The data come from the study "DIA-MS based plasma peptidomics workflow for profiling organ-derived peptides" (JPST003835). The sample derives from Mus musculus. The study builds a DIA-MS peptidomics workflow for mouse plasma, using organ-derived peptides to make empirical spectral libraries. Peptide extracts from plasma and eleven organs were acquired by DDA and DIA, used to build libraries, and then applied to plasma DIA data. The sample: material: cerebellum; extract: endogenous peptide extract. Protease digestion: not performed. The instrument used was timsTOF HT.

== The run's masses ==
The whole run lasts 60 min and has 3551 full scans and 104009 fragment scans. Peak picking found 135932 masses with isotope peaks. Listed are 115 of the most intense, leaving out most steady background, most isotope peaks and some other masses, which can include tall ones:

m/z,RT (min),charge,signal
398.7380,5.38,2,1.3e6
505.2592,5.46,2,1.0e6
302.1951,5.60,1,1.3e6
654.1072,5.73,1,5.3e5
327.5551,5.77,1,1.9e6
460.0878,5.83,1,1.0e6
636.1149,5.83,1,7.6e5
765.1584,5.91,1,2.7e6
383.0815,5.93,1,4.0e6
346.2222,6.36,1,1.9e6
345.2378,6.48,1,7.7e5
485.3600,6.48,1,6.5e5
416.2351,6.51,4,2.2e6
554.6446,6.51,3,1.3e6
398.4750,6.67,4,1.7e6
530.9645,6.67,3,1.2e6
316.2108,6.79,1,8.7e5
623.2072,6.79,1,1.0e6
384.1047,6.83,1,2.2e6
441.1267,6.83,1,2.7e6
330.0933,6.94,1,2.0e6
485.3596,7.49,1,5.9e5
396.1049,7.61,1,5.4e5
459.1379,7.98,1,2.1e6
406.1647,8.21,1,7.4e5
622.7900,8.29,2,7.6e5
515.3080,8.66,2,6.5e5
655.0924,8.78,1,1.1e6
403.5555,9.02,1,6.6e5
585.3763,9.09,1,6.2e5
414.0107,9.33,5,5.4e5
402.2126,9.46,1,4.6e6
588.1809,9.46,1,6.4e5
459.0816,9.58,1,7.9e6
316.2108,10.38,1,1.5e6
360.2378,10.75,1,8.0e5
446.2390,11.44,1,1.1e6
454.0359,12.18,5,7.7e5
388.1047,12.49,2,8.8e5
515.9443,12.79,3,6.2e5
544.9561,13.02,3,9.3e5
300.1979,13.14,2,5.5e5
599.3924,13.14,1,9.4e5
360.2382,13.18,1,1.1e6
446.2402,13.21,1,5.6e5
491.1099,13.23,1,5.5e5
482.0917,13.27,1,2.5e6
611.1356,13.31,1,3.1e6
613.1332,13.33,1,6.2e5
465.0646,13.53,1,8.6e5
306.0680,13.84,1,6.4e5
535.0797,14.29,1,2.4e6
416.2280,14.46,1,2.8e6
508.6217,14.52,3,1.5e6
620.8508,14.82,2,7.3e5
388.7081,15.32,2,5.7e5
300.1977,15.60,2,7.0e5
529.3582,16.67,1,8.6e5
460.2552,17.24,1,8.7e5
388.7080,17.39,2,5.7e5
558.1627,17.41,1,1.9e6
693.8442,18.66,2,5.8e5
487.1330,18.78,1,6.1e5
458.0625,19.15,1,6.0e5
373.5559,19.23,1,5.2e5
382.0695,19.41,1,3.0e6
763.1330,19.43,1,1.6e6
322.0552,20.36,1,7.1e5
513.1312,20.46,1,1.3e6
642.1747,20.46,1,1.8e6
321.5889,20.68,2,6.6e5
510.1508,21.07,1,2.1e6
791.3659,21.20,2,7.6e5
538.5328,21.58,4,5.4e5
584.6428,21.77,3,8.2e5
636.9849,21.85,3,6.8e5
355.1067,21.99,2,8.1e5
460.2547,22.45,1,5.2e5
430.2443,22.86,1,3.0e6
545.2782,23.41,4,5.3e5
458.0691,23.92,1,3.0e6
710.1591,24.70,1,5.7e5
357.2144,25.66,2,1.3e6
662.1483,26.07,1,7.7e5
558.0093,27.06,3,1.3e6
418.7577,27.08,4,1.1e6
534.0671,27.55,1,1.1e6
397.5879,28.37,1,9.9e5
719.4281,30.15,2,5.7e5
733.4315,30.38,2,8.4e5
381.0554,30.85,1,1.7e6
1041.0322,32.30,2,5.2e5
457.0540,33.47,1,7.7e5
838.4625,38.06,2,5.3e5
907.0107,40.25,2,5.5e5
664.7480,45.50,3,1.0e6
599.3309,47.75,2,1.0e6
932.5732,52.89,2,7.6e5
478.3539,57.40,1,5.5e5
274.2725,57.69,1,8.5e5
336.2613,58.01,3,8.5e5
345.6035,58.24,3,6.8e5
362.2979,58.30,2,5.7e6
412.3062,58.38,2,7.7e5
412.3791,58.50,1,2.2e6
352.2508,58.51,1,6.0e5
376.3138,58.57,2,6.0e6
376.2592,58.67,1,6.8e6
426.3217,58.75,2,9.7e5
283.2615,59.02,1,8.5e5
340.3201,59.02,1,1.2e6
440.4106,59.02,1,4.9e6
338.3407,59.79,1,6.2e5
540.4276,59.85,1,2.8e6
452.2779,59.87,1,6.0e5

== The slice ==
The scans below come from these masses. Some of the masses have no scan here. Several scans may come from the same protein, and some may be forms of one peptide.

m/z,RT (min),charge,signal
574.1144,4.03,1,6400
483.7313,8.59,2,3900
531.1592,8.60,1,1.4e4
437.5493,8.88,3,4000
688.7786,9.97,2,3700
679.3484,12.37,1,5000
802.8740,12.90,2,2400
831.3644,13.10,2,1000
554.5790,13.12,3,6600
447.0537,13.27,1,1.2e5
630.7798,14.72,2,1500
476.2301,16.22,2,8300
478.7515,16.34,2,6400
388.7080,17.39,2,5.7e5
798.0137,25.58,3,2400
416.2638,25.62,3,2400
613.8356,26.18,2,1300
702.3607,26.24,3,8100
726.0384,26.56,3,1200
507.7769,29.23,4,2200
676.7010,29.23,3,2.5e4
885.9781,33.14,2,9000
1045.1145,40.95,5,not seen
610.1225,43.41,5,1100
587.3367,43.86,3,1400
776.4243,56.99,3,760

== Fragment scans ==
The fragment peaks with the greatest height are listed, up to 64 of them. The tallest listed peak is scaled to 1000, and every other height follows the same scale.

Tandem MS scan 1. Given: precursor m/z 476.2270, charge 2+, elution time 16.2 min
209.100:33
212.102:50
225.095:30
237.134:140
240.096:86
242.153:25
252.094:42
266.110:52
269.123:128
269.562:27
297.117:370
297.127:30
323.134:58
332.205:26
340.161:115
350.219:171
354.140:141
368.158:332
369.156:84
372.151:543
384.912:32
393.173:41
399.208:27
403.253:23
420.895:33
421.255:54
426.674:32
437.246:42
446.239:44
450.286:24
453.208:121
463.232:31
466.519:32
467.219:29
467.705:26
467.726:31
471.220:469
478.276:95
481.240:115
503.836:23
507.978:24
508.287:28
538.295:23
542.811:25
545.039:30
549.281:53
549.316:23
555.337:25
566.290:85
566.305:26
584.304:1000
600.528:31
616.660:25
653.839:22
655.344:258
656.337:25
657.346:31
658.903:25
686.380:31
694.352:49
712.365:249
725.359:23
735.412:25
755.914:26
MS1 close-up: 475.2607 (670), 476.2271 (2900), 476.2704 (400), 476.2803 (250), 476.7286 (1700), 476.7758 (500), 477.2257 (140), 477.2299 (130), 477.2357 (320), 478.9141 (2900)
Candidates:
* (pyro)-QGAGALVHSE (probable, 90%)
From: Cysteine and glycine-rich protein 1 (Csrp1, P97315)
Ions assigned: 212.102: a3, 237.134: internal VH, 240.096: b3, 269.123: a4, 297.117: b4, 340.161: a5, 350.219: internal LVH, 354.140: y3-18, 368.158: b5, 372.151: y3, 421.255: internal ALVH, 453.208: y4-18, 463.232: b6-18, 467.219: parent-18^2, 467.726: parent-17^2, 471.220: y4, 481.240: b6, 566.290: y5-18, 584.304: y5, 655.344: y6, 694.352: y7-18, 712.365: y7

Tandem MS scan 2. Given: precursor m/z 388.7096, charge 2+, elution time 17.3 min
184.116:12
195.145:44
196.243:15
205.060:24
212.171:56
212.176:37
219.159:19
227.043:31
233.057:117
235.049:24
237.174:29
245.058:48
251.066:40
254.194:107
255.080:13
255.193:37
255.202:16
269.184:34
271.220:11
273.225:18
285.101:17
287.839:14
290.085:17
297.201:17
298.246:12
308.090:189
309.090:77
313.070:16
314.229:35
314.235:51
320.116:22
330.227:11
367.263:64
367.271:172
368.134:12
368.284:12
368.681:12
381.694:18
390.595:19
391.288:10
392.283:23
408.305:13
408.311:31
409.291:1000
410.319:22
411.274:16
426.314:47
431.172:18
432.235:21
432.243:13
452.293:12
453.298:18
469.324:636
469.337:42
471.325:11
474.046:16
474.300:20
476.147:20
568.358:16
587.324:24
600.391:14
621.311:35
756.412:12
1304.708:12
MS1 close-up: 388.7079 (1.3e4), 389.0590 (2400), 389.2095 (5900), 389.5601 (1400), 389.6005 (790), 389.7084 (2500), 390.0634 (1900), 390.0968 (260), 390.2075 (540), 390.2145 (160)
Candidates: no reliable match

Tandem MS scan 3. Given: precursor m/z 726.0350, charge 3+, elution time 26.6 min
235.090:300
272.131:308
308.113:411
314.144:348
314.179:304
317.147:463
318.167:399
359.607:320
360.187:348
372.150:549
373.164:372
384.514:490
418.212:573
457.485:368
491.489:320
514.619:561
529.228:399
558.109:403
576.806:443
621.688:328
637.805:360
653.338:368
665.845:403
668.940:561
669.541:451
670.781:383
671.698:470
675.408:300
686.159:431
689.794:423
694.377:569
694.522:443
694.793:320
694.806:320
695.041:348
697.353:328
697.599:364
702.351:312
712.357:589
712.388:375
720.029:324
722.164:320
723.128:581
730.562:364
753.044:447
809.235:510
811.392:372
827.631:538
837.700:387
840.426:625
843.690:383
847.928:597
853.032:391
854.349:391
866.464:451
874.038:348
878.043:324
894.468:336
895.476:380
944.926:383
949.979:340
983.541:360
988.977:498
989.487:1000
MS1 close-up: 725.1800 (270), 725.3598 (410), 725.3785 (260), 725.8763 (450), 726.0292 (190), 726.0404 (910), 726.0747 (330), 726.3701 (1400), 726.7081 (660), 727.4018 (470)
Candidates:
* AKNFGPKGFGFGQGAGALVHSE (probable, 90%)
From: Cysteine and glycine-rich protein 1 (Csrp1, P97315)
Ions assigned: 235.090: y2, 314.179: b3, 372.150: y3, 697.353: b14^2, 702.351: y21^3, 712.357: y7, 720.029: parent-18^3, 840.426: y9, 894.468: b19-17^2, 988.977: y20^2, 989.487: y20^2 13C

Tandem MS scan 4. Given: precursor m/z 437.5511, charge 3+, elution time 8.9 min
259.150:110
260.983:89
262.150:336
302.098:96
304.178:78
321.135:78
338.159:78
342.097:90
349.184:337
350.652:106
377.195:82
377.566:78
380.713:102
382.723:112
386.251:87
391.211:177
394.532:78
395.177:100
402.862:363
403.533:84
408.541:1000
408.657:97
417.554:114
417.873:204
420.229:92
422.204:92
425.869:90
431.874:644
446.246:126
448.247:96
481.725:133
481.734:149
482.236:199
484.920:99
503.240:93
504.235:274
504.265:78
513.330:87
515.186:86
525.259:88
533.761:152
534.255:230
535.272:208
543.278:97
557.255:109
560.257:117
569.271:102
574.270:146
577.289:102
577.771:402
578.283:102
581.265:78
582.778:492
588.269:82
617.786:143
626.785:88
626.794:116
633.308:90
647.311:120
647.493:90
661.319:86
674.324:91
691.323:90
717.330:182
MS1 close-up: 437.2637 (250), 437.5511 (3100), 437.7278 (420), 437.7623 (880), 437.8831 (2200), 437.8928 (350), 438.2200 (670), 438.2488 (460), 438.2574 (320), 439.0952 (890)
Candidates: none found

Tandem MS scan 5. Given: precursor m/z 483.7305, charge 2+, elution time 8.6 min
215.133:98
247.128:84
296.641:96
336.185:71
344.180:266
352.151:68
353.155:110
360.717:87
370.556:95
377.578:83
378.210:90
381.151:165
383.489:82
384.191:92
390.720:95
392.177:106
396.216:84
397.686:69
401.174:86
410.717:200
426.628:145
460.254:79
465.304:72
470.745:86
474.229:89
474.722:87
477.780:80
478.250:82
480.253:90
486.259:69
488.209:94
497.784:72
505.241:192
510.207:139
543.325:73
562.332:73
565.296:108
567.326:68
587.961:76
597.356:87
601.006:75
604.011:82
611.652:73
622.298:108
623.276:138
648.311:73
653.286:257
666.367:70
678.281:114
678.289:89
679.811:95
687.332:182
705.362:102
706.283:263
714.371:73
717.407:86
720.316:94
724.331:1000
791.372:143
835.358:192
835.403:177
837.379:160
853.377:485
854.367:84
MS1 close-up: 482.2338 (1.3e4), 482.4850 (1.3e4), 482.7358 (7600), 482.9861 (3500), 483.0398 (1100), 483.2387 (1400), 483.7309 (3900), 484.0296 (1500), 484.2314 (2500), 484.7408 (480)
Candidates:
* LEAGDHPVE (probable, 95%)
From: SPARC (Sparc, P07214)
Ions assigned: 247.128: y2, 344.180: y3, 381.151: internal AGDH, 474.722: parent-18^2, 623.276: b6, 653.286: y6, 724.331: y7, 835.358: y8-18

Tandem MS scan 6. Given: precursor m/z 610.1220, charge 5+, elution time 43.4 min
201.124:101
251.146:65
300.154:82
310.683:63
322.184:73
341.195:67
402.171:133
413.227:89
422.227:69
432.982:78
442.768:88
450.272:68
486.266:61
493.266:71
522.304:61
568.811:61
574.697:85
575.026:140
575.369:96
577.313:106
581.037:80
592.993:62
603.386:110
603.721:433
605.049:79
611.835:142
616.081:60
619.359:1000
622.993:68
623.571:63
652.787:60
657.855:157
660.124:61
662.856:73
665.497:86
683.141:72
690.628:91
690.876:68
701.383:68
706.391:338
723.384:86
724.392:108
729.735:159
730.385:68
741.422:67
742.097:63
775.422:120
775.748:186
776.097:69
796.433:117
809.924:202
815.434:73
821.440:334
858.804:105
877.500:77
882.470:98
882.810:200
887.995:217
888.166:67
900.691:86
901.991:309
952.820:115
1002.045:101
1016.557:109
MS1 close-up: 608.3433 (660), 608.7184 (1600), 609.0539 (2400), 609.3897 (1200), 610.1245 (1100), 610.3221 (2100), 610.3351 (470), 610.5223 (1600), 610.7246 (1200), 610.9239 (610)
Candidates:
* (ac)-MDIAIHHPWIRRPFFPFHSPSRLF (probable, 90%)
From: Alpha-crystallin B chain (Cryab, P23927)
Ions assigned: 300.154: internal DIA, 341.195: internal PSR, 402.171: b3, 413.227: y7-18^2, 422.227: y7^2, 522.304: y4, 619.359: y5, 706.391: y6, 729.735: y17^3, 775.422: y18^3, 858.804: y20^3, 882.470: y21^3, 882.810: y21^3 13C

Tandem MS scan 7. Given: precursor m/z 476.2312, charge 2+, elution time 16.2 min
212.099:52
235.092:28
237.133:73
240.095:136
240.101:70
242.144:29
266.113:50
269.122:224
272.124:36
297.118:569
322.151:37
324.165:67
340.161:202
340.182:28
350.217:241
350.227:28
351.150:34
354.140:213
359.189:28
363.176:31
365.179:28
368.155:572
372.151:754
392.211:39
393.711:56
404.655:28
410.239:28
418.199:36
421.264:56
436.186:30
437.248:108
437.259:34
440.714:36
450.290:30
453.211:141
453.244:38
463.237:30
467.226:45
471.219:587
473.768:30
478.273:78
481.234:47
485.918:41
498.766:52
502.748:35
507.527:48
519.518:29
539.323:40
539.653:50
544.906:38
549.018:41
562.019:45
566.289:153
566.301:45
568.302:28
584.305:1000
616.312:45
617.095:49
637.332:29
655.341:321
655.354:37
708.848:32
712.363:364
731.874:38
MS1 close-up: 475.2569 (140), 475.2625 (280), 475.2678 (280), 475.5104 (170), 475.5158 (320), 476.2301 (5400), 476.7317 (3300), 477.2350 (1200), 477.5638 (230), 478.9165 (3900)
The same precursor as scan 1 and at about the same time. Shared peaks include scan 1's b4, b5, b6, y3, y4, y5, y6 and y7.
Candidates:
* (pyro)-QGAGALVHSE (confident, 99%)
From: Cysteine and glycine-rich protein 1 (Csrp1, P97315)
Ions assigned: 212.099: a3, 235.092: y2, 237.133: internal VH, 240.095: b3, 269.122: a4, 297.118: b4, 324.165: internal VHS, 340.161: a5, 350.217: internal LVH, 354.140: y3-18, 359.189: b8^2, 368.155: b5, 372.151: y3, 437.248: internal LVHS, 453.211: y4-18, 453.244: a6, 467.226: parent-18^2, 471.219: y4, 481.234: b6, 566.289: y5-18, 584.305: y5, 637.332: y6-18, 655.341: y6, 712.363: y7

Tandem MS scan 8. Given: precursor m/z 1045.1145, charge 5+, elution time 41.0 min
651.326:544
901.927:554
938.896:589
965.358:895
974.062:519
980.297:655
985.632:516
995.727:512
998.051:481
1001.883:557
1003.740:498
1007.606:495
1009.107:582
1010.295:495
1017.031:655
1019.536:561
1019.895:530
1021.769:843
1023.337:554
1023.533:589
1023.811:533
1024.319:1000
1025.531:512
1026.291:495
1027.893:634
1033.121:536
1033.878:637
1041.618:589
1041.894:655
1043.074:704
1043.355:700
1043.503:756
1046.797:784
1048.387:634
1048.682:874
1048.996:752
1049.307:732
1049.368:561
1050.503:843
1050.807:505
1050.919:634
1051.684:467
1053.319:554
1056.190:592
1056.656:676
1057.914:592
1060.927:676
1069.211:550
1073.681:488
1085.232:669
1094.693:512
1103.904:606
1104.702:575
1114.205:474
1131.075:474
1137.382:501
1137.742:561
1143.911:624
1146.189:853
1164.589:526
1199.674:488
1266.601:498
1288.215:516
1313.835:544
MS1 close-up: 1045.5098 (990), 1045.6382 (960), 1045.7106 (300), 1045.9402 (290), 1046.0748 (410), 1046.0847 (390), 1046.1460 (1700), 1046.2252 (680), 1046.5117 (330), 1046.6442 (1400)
Candidates: not identified

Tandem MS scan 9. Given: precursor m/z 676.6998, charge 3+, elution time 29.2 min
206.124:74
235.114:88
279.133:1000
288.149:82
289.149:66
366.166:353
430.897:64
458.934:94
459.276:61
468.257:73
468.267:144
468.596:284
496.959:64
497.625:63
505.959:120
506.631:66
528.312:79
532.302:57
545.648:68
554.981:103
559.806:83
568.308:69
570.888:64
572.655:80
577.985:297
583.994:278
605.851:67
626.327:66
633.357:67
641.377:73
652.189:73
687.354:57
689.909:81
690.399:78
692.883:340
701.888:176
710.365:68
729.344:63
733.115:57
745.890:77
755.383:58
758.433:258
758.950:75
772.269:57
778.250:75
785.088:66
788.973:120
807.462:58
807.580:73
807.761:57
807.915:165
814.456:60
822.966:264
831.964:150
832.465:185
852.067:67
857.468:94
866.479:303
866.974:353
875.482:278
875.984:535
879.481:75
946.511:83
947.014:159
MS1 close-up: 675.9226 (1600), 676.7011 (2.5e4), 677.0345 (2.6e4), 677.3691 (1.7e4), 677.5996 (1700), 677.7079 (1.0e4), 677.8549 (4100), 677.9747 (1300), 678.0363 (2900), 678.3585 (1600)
Candidates:
* HPAPGPIRTAHGPILFSPY (probable, 90%)
From: Zinc finger protein 385A (Znf385a, Q8VD12)
Ions assigned: 235.114: b2, 279.133: y2, 288.149: b3-18, 366.166: y3, 568.308: b11^2, 626.327: y5, 692.883: b14-18^2, 701.888: b14^2, 758.433: b15^2, 822.966: b16-18^2, 831.964: b16^2, 832.465: b16^2 13C, 866.479: b17-18^2, 866.974: b17-17^2, 875.482: b17^2, 875.984: b17^2 13C

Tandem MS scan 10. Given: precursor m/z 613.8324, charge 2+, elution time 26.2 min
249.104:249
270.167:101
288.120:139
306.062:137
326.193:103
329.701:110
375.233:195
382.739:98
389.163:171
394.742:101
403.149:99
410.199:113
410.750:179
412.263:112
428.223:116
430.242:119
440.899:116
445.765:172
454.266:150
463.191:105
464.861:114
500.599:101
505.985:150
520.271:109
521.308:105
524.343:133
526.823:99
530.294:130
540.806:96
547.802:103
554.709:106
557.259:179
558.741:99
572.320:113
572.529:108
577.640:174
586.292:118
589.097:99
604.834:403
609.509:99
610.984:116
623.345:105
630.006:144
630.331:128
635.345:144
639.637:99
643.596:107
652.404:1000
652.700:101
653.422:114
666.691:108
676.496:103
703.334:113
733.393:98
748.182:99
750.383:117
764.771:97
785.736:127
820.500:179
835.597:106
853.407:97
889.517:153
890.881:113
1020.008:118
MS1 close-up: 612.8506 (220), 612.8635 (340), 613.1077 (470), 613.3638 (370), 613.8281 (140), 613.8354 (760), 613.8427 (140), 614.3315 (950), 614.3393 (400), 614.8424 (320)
Candidates:
* TPIVIQPASATE (probable, 90%)
From: DnaJ homolog subfamily C member 5 (Dnajc5, P60904)
Ions assigned: 249.104: y2, 389.163: y4-18, 524.343: b5, 557.259: y6-18, 604.834: parent-18^2, 652.404: b6, 703.334: y7, 820.500: b8, 889.517: b9-18

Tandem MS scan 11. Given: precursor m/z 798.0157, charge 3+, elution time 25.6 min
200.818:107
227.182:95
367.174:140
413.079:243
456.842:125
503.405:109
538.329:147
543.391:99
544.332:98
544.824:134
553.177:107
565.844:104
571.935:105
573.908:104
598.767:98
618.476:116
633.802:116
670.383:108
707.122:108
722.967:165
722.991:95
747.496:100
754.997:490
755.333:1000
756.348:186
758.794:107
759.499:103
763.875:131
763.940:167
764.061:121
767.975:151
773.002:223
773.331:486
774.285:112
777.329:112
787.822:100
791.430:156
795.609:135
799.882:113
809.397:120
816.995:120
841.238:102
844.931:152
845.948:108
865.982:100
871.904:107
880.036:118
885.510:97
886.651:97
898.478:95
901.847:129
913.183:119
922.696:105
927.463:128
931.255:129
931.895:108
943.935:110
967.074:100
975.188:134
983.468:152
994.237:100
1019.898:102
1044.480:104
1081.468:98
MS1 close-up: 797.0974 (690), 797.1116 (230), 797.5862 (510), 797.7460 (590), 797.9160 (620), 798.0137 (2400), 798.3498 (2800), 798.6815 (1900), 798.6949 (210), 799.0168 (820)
Candidates: no reliable match

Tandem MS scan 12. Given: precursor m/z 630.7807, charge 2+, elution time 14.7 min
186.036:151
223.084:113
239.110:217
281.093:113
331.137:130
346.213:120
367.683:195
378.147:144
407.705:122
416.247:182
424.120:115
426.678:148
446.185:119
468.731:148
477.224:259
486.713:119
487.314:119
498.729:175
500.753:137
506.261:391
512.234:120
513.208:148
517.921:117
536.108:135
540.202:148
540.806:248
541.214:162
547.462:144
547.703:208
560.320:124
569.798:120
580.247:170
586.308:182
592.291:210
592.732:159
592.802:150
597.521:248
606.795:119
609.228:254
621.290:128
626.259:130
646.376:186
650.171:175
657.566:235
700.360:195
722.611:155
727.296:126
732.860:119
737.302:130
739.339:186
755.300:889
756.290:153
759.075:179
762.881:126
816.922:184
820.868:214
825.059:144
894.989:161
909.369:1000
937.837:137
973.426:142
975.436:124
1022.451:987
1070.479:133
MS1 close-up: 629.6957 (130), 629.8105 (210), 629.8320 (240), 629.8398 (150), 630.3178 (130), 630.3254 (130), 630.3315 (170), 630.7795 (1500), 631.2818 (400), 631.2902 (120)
Candidates:
* (ac)-SESGHSQPGLYG (probable, 90%)
From: Nonsense-mediated mRNA decay factor SMG9 (Smg9, Q9DB90)
Ions assigned: 378.147: b7^2, 426.678: b8^2, 446.185: b9-18^2, 506.261: y5, 540.202: b5, 609.228: b6-18, 727.296: a7, 755.300: b7, 909.369: b9, 1022.451: b10

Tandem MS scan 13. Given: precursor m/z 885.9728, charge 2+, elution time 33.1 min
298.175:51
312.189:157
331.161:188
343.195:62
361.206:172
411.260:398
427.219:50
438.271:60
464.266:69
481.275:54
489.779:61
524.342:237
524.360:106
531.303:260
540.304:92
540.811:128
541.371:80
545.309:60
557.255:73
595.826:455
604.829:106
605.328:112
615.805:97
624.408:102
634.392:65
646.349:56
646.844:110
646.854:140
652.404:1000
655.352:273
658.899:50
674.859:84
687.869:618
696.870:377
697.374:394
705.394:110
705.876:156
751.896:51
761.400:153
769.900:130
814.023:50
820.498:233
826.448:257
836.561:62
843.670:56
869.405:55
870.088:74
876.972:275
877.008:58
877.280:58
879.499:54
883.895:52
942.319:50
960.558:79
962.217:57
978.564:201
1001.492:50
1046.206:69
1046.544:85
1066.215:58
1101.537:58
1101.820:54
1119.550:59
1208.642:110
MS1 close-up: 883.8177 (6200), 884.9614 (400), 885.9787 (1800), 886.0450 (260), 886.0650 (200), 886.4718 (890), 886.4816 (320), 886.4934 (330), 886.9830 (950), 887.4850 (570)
Compared with scan 10, this peptide measures about 544.28 Da heavier. Recurring here: scan 10's b5, b6 and b8.
Candidates:
* TPIVIQPASATETTQLT (probable, 90%)
From: DnaJ homolog subfamily C member 5 (Dnajc5, P60904)
Ions assigned: 312.189: b3, 331.161: internal TTQ, 343.195: y3-18, 361.206: y3, 411.260: b4, 438.271: internal VIQP, 524.342: b5, 557.255: internal PASATE, 624.408: a6, 634.392: b6-18, 652.404: b6, 820.498: b8, 876.972: parent-18^2, 960.558: b10-18, 978.564: b10, 1101.537: y11-18, 1119.550: y11, 1208.642: b12

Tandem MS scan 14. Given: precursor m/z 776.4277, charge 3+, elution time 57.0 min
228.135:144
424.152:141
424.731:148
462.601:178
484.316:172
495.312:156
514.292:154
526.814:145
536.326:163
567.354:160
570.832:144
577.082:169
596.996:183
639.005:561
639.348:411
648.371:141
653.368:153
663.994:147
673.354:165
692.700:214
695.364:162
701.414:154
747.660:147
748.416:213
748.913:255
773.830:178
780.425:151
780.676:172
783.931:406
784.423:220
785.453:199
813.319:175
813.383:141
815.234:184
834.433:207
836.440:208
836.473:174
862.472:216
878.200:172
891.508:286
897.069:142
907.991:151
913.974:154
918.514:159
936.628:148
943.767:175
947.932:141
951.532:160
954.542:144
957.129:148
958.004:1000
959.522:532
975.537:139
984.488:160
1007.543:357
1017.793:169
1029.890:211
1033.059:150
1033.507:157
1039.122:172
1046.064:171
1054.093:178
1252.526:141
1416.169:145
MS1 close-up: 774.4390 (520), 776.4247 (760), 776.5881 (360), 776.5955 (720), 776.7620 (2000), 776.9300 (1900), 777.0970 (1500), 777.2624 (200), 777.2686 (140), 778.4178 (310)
Candidates: no peptide assigned

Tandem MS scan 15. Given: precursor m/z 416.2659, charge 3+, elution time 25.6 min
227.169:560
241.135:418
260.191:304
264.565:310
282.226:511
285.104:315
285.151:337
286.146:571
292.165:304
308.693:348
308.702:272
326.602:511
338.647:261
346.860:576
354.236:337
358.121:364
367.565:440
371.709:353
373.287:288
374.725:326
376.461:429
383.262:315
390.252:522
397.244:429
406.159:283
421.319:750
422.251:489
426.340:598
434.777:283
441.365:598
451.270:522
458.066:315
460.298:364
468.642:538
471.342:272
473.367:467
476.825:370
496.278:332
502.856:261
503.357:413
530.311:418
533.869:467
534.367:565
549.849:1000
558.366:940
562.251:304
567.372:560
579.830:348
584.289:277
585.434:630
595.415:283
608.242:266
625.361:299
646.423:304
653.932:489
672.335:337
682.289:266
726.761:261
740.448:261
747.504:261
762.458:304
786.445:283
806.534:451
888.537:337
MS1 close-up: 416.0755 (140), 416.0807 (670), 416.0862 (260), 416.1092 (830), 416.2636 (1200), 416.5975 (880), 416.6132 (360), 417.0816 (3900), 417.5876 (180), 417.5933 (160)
Candidates:
* (ac)-AEYKKIVLLK (probable, 90%)
From: Myeloid cell nuclear differentiation antigen-like protein (Mndal, D0QMC3)
Ions assigned: 373.287: y3, 406.159: b3, 421.319: y7^2, 502.856: y8^2, 558.366: y9-18^2, 567.372: y9^2, 585.434: y5

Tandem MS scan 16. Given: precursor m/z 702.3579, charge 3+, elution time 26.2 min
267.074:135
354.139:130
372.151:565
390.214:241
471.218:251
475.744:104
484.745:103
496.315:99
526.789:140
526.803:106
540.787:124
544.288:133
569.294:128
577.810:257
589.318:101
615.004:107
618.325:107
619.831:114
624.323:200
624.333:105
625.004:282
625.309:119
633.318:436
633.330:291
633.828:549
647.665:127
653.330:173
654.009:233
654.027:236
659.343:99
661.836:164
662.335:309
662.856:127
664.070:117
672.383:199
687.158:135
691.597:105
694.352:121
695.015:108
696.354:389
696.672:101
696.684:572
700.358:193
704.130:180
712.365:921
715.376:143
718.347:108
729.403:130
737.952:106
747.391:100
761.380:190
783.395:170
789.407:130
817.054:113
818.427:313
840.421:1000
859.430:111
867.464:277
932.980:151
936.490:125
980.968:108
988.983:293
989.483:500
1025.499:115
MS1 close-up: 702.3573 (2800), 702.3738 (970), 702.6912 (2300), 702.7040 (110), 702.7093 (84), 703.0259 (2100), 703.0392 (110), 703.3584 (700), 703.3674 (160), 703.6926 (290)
Against scan 3, the neutral mass is about 71.03 Da lighter. Recurring here: scan 3's y3, y7, y9 and y20^2. Moved by the same mass, divided by the ion's charge: that scan's b14^2 to 661.836 (b13^2 here).
Candidates:
* KNFGPKGFGFGQGAGALVHSE (confident, 99%)
From: Cysteine and glycine-rich protein 1 (Csrp1, P97315)
Ions assigned: 354.139: y3-18, 372.151: y3, 390.214: b3, 471.218: y4, 475.744: y10-18^2, 484.745: y10^2, 540.787: b10^2, 544.288: b5, 569.294: b11^2, 624.323: b12-18^2, 633.330: b12^2, 653.330: b13-17^2, 661.836: b13^2, 672.383: b6, 694.352: y7-18, 696.354: parent-18^3, 696.684: parent-17^3, 712.365: y7, 729.403: b7, 761.380: b16^2, 783.395: y8, 840.421: y9, 867.464: b18^2, 988.983: y20^2, 989.483: y20^2 13C, 1025.499: y11

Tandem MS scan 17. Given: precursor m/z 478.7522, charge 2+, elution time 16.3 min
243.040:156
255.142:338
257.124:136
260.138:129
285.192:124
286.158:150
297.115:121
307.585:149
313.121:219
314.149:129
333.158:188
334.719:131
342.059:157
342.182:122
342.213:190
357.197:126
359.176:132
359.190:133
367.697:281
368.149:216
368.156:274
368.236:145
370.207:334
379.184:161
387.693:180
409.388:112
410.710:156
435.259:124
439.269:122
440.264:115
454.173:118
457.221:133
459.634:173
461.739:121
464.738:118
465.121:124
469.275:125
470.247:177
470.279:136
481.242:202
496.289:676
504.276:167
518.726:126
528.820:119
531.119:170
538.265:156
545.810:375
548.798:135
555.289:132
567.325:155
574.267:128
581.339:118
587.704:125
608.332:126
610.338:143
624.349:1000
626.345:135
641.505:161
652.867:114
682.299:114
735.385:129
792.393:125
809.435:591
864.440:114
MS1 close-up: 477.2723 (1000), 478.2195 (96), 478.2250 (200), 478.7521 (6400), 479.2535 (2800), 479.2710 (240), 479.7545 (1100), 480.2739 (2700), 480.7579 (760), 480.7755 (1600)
Candidates:
* FGQGAGALVH (confident, 99%)
From: Cysteine and glycine-rich protein 1 (Csrp1, P97315)
Ions assigned: 255.142: y2, 257.124: internal QGA, 314.149: internal GQGA, 333.158: b3, 368.236: y3, 439.269: y4, 470.247: parent-17^2, 496.289: y5, 567.325: y6, 624.349: y7, 735.385: y8-17, 792.393: y9-17, 809.435: y9

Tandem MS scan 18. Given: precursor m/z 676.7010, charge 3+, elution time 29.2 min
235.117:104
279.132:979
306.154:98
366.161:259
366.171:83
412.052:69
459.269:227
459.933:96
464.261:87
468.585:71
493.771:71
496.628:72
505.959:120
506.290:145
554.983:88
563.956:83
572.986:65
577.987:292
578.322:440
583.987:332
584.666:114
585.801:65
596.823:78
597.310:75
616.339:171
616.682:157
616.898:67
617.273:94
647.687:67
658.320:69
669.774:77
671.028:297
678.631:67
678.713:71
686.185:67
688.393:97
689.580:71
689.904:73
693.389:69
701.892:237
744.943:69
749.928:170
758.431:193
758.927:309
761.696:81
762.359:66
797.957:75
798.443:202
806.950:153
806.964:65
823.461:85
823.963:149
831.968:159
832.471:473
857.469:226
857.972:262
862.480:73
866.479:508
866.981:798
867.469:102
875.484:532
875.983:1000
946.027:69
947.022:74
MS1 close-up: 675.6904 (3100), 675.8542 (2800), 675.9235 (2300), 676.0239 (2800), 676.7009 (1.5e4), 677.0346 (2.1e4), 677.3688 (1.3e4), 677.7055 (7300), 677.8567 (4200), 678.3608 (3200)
The same precursor as scan 9 and at about the same time. Recurring here: scan 9's b2, b14^2, b15^2, b16^2, b17^2, y2 and y3.
Candidates:
* HPAPGPIRTAHGPILFSPY (confident, 99%)
From: Zinc finger protein 385A (Znf385a, Q8VD12)
Ions assigned: 235.117: b2, 279.132: y2, 306.154: b3, 366.161: y3, 464.261: b9^2, 596.823: b12^2, 671.028: parent-17^3, 693.389: b14-17^2, 701.892: b14^2, 749.928: b15-17^2, 758.431: b15^2, 758.927: b15^2 13C, 823.461: b16-17^2, 823.963: b16-17^2 13C, 831.968: b16^2, 866.479: b17-18^2, 866.981: b17-17^2, 875.484: b17^2, 875.983: b17^2 13C, 946.027: y18^2

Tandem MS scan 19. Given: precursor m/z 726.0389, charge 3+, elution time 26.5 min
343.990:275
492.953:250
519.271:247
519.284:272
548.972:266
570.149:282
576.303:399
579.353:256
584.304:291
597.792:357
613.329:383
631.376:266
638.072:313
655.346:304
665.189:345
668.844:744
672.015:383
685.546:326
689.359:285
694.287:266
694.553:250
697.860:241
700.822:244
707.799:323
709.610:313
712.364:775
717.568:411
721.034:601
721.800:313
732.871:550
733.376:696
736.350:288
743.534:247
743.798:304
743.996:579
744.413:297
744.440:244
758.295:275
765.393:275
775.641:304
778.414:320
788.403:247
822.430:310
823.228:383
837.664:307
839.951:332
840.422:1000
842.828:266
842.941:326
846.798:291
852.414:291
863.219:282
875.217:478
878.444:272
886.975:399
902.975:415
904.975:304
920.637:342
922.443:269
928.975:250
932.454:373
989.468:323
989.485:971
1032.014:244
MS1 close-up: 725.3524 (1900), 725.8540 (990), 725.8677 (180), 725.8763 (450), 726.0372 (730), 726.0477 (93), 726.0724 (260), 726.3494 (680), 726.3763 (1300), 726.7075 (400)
Compared with scan 16, this peptide measures about 71.04 Da heavier. Shared peaks include scan 16's y7 and y9. Shifted by that mass, divided by the ion's charge: scan 16's b10^2 to 576.303 (b11^2 here), b12^2 to 668.844 (b13^2 here), b18^2 to 902.975 (b19^2 here).
Candidates:
* AKNFGPKGFGFGQGAGALVHSE (probable, 90%)
From: Cysteine and glycine-rich protein 1 (Csrp1, P97315)
Ions assigned: 576.303: b11^2, 584.304: y5, 655.346: y6, 668.844: b13^2, 712.364: y7, 732.871: b15^2, 733.376: b15^2 13C, 765.393: y8-18, 840.422: y9, 902.975: b19^2

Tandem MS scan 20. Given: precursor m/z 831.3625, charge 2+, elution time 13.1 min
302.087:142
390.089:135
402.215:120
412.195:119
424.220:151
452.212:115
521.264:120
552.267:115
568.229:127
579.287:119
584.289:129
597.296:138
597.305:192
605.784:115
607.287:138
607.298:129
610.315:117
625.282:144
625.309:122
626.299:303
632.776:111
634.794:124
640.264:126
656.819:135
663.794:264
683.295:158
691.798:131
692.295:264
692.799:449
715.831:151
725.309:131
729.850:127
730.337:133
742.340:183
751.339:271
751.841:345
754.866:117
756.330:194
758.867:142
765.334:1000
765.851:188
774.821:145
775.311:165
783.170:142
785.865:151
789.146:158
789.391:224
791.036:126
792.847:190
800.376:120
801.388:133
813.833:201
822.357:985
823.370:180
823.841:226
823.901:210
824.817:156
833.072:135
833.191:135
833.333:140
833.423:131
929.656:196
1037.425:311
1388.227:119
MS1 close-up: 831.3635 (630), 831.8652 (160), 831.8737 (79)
Candidates:
* LTADSHPSYHTDGFN (probable, 90%)
From: DnaJ homolog subfamily C member 5 (Dnajc5, P60904)
Ions assigned: 597.296: a6, 605.784: b11^2, 607.287: b6-18, 625.282: b6, 691.798: b13^2, 756.330: b14-18^2, 765.334: b14^2, 774.821: y14^2, 822.357: parent-18^2, 1037.425: y9

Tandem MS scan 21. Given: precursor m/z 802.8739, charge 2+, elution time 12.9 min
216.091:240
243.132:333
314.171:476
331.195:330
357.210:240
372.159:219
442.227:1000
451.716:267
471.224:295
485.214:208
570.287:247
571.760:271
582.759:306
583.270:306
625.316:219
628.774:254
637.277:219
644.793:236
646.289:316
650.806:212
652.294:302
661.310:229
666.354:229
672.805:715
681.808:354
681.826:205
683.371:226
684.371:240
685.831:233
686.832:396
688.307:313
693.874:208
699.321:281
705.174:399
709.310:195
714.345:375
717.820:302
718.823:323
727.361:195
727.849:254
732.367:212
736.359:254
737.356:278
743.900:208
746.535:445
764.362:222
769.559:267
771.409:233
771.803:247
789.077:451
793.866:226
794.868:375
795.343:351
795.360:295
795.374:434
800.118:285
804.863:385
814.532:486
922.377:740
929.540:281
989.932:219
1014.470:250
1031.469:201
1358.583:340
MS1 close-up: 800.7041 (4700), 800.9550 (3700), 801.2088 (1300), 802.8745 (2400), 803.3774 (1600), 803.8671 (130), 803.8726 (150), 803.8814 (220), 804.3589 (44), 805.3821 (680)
Candidates:
* LEAQLQSDEREATD (confident, 98%)
From: DnaJ homolog subfamily C member 5 (Dnajc5, P60904)
Ions assigned: 243.132: b2, 314.171: b3, 442.227: b4, 637.277: y11-18^2, 646.289: y11^2, 672.805: y12-18^2, 681.808: y12^2, 683.371: b6, 685.831: b12^2, 727.849: b13-17^2, 736.359: b13^2, 793.866: parent-18^2, 922.377: y8, 1014.470: b9

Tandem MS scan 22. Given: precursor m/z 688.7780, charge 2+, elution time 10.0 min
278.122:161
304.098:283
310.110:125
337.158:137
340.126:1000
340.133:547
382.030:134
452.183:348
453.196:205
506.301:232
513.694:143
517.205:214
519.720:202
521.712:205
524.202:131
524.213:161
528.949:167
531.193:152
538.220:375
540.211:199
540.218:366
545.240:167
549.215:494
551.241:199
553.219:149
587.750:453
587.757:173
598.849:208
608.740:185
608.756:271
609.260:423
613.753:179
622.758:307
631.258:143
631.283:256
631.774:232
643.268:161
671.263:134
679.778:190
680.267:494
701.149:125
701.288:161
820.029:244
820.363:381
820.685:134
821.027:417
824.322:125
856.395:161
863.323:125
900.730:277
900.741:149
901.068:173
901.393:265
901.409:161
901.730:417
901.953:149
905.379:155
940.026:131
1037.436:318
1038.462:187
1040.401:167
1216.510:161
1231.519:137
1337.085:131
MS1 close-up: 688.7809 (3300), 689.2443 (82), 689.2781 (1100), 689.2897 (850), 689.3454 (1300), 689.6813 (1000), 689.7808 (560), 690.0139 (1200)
Compared with scan 20, this peptide measures about 285.17 Da lighter. Recurring here: that scan's y9. Shifted by that mass, divided by the ion's charge: scan 20's b13^2 to 549.215 (b10^2 here), b14^2 to 622.758 (b11^2 here).
Candidates:
* DSHPSYHTDGFN (confident, 99%)
From: DnaJ homolog subfamily C member 5 (Dnajc5, P60904)
Ions assigned: 340.126: b3, 452.183: y4, 517.205: internal YHTD, 524.213: b5, 540.211: b10-18^2, 549.215: b10^2, 553.219: y5, 587.750: y10^2, 613.753: b11-18^2, 622.758: b11^2, 631.258: y11^2, 679.778: parent-18^2, 680.267: parent-17^2, 701.288: internal PSYHTD, 824.322: b7, 1037.436: y9, 1040.401: b9

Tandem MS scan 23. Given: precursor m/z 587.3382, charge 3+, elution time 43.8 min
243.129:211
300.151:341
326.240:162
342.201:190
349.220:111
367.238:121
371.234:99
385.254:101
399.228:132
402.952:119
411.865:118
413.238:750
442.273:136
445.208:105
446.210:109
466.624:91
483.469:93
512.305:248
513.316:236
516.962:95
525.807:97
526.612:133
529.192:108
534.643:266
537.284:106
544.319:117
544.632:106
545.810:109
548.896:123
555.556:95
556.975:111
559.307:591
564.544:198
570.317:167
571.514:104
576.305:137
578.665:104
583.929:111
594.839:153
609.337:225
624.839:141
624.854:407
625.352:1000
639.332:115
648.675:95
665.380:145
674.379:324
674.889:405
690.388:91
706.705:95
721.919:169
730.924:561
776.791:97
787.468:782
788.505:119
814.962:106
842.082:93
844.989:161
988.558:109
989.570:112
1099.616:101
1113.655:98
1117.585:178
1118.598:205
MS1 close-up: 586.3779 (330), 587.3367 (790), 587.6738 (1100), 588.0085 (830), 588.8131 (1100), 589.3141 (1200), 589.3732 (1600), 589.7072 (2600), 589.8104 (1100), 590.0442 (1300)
Candidates:
* ADLLVPTKAKFPAFEL (confident, 99%)
From: Glutathione S-transferase LANCL1 (Lancl1, O89112)
Ions assigned: 300.151: b3, 326.240: internal LLV, 342.201: internal DLL, 413.238: b4, 445.208: internal PAFE, 512.305: b5, 525.807: y9^2, 576.305: y5, 624.854: y11^2, 665.380: y12-18^2, 674.379: y12^2, 721.919: y13-18^2, 730.924: y13^2, 787.468: y14^2, 814.962: b15^2, 844.989: y15^2

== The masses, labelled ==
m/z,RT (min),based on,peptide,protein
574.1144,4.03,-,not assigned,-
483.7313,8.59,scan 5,LEAGDHPVE,Sparc
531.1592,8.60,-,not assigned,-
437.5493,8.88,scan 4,not assigned,-
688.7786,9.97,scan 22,DSHPSYHTDGFN,Dnajc5
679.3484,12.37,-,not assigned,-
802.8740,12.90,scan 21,LEAQLQSDEREATD,Dnajc5
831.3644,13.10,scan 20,LTADSHPSYHTDGFN,Dnajc5
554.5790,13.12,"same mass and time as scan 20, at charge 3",LTADSHPSYHTDGFN,Dnajc5
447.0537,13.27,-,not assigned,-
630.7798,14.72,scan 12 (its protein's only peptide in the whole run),(ac)-SESGHSQPGLYG,Smg9 (rests on one peptide)
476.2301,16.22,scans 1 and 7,(pyro)-QGAGALVHSE,Csrp1
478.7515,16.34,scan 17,FGQGAGALVH,Csrp1
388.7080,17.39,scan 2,not assigned,-
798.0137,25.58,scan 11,not assigned,-
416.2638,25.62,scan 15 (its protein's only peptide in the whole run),(ac)-AEYKKIVLLK,Mndal (rests on one peptide)
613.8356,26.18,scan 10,TPIVIQPASATE,Dnajc5
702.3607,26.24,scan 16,KNFGPKGFGFGQGAGALVHSE,Csrp1
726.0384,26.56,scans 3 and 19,AKNFGPKGFGFGQGAGALVHSE,Csrp1
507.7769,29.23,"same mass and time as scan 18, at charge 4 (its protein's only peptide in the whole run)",HPAPGPIRTAHGPILFSPY,Znf385a (rests on one peptide)
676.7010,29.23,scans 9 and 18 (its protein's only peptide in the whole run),HPAPGPIRTAHGPILFSPY,Znf385a (rests on one peptide)
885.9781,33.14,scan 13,TPIVIQPASATETTQLT,Dnajc5
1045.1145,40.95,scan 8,not assigned,-
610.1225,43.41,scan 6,(ac)-MDIAIHHPWIRRPFFPFHSPSRLF,Cryab
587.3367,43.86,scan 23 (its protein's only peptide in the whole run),ADLLVPTKAKFPAFEL,Lancl1 (rests on one peptide)
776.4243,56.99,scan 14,not assigned,-

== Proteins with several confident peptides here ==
- Scans 1, 3, 7, 16, 17 and 19: 4 peptides of Cysteine and glycine-rich protein 1 (Csrp1, P97315). These scans cover residues 172-193 of its 193 residues.
- Scans 10, 13, 20, 21 and 22: 5 peptides of DnaJ homolog subfamily C member 5 (Dnajc5, P60904). These scans cover residues 155-198 of its 198 residues.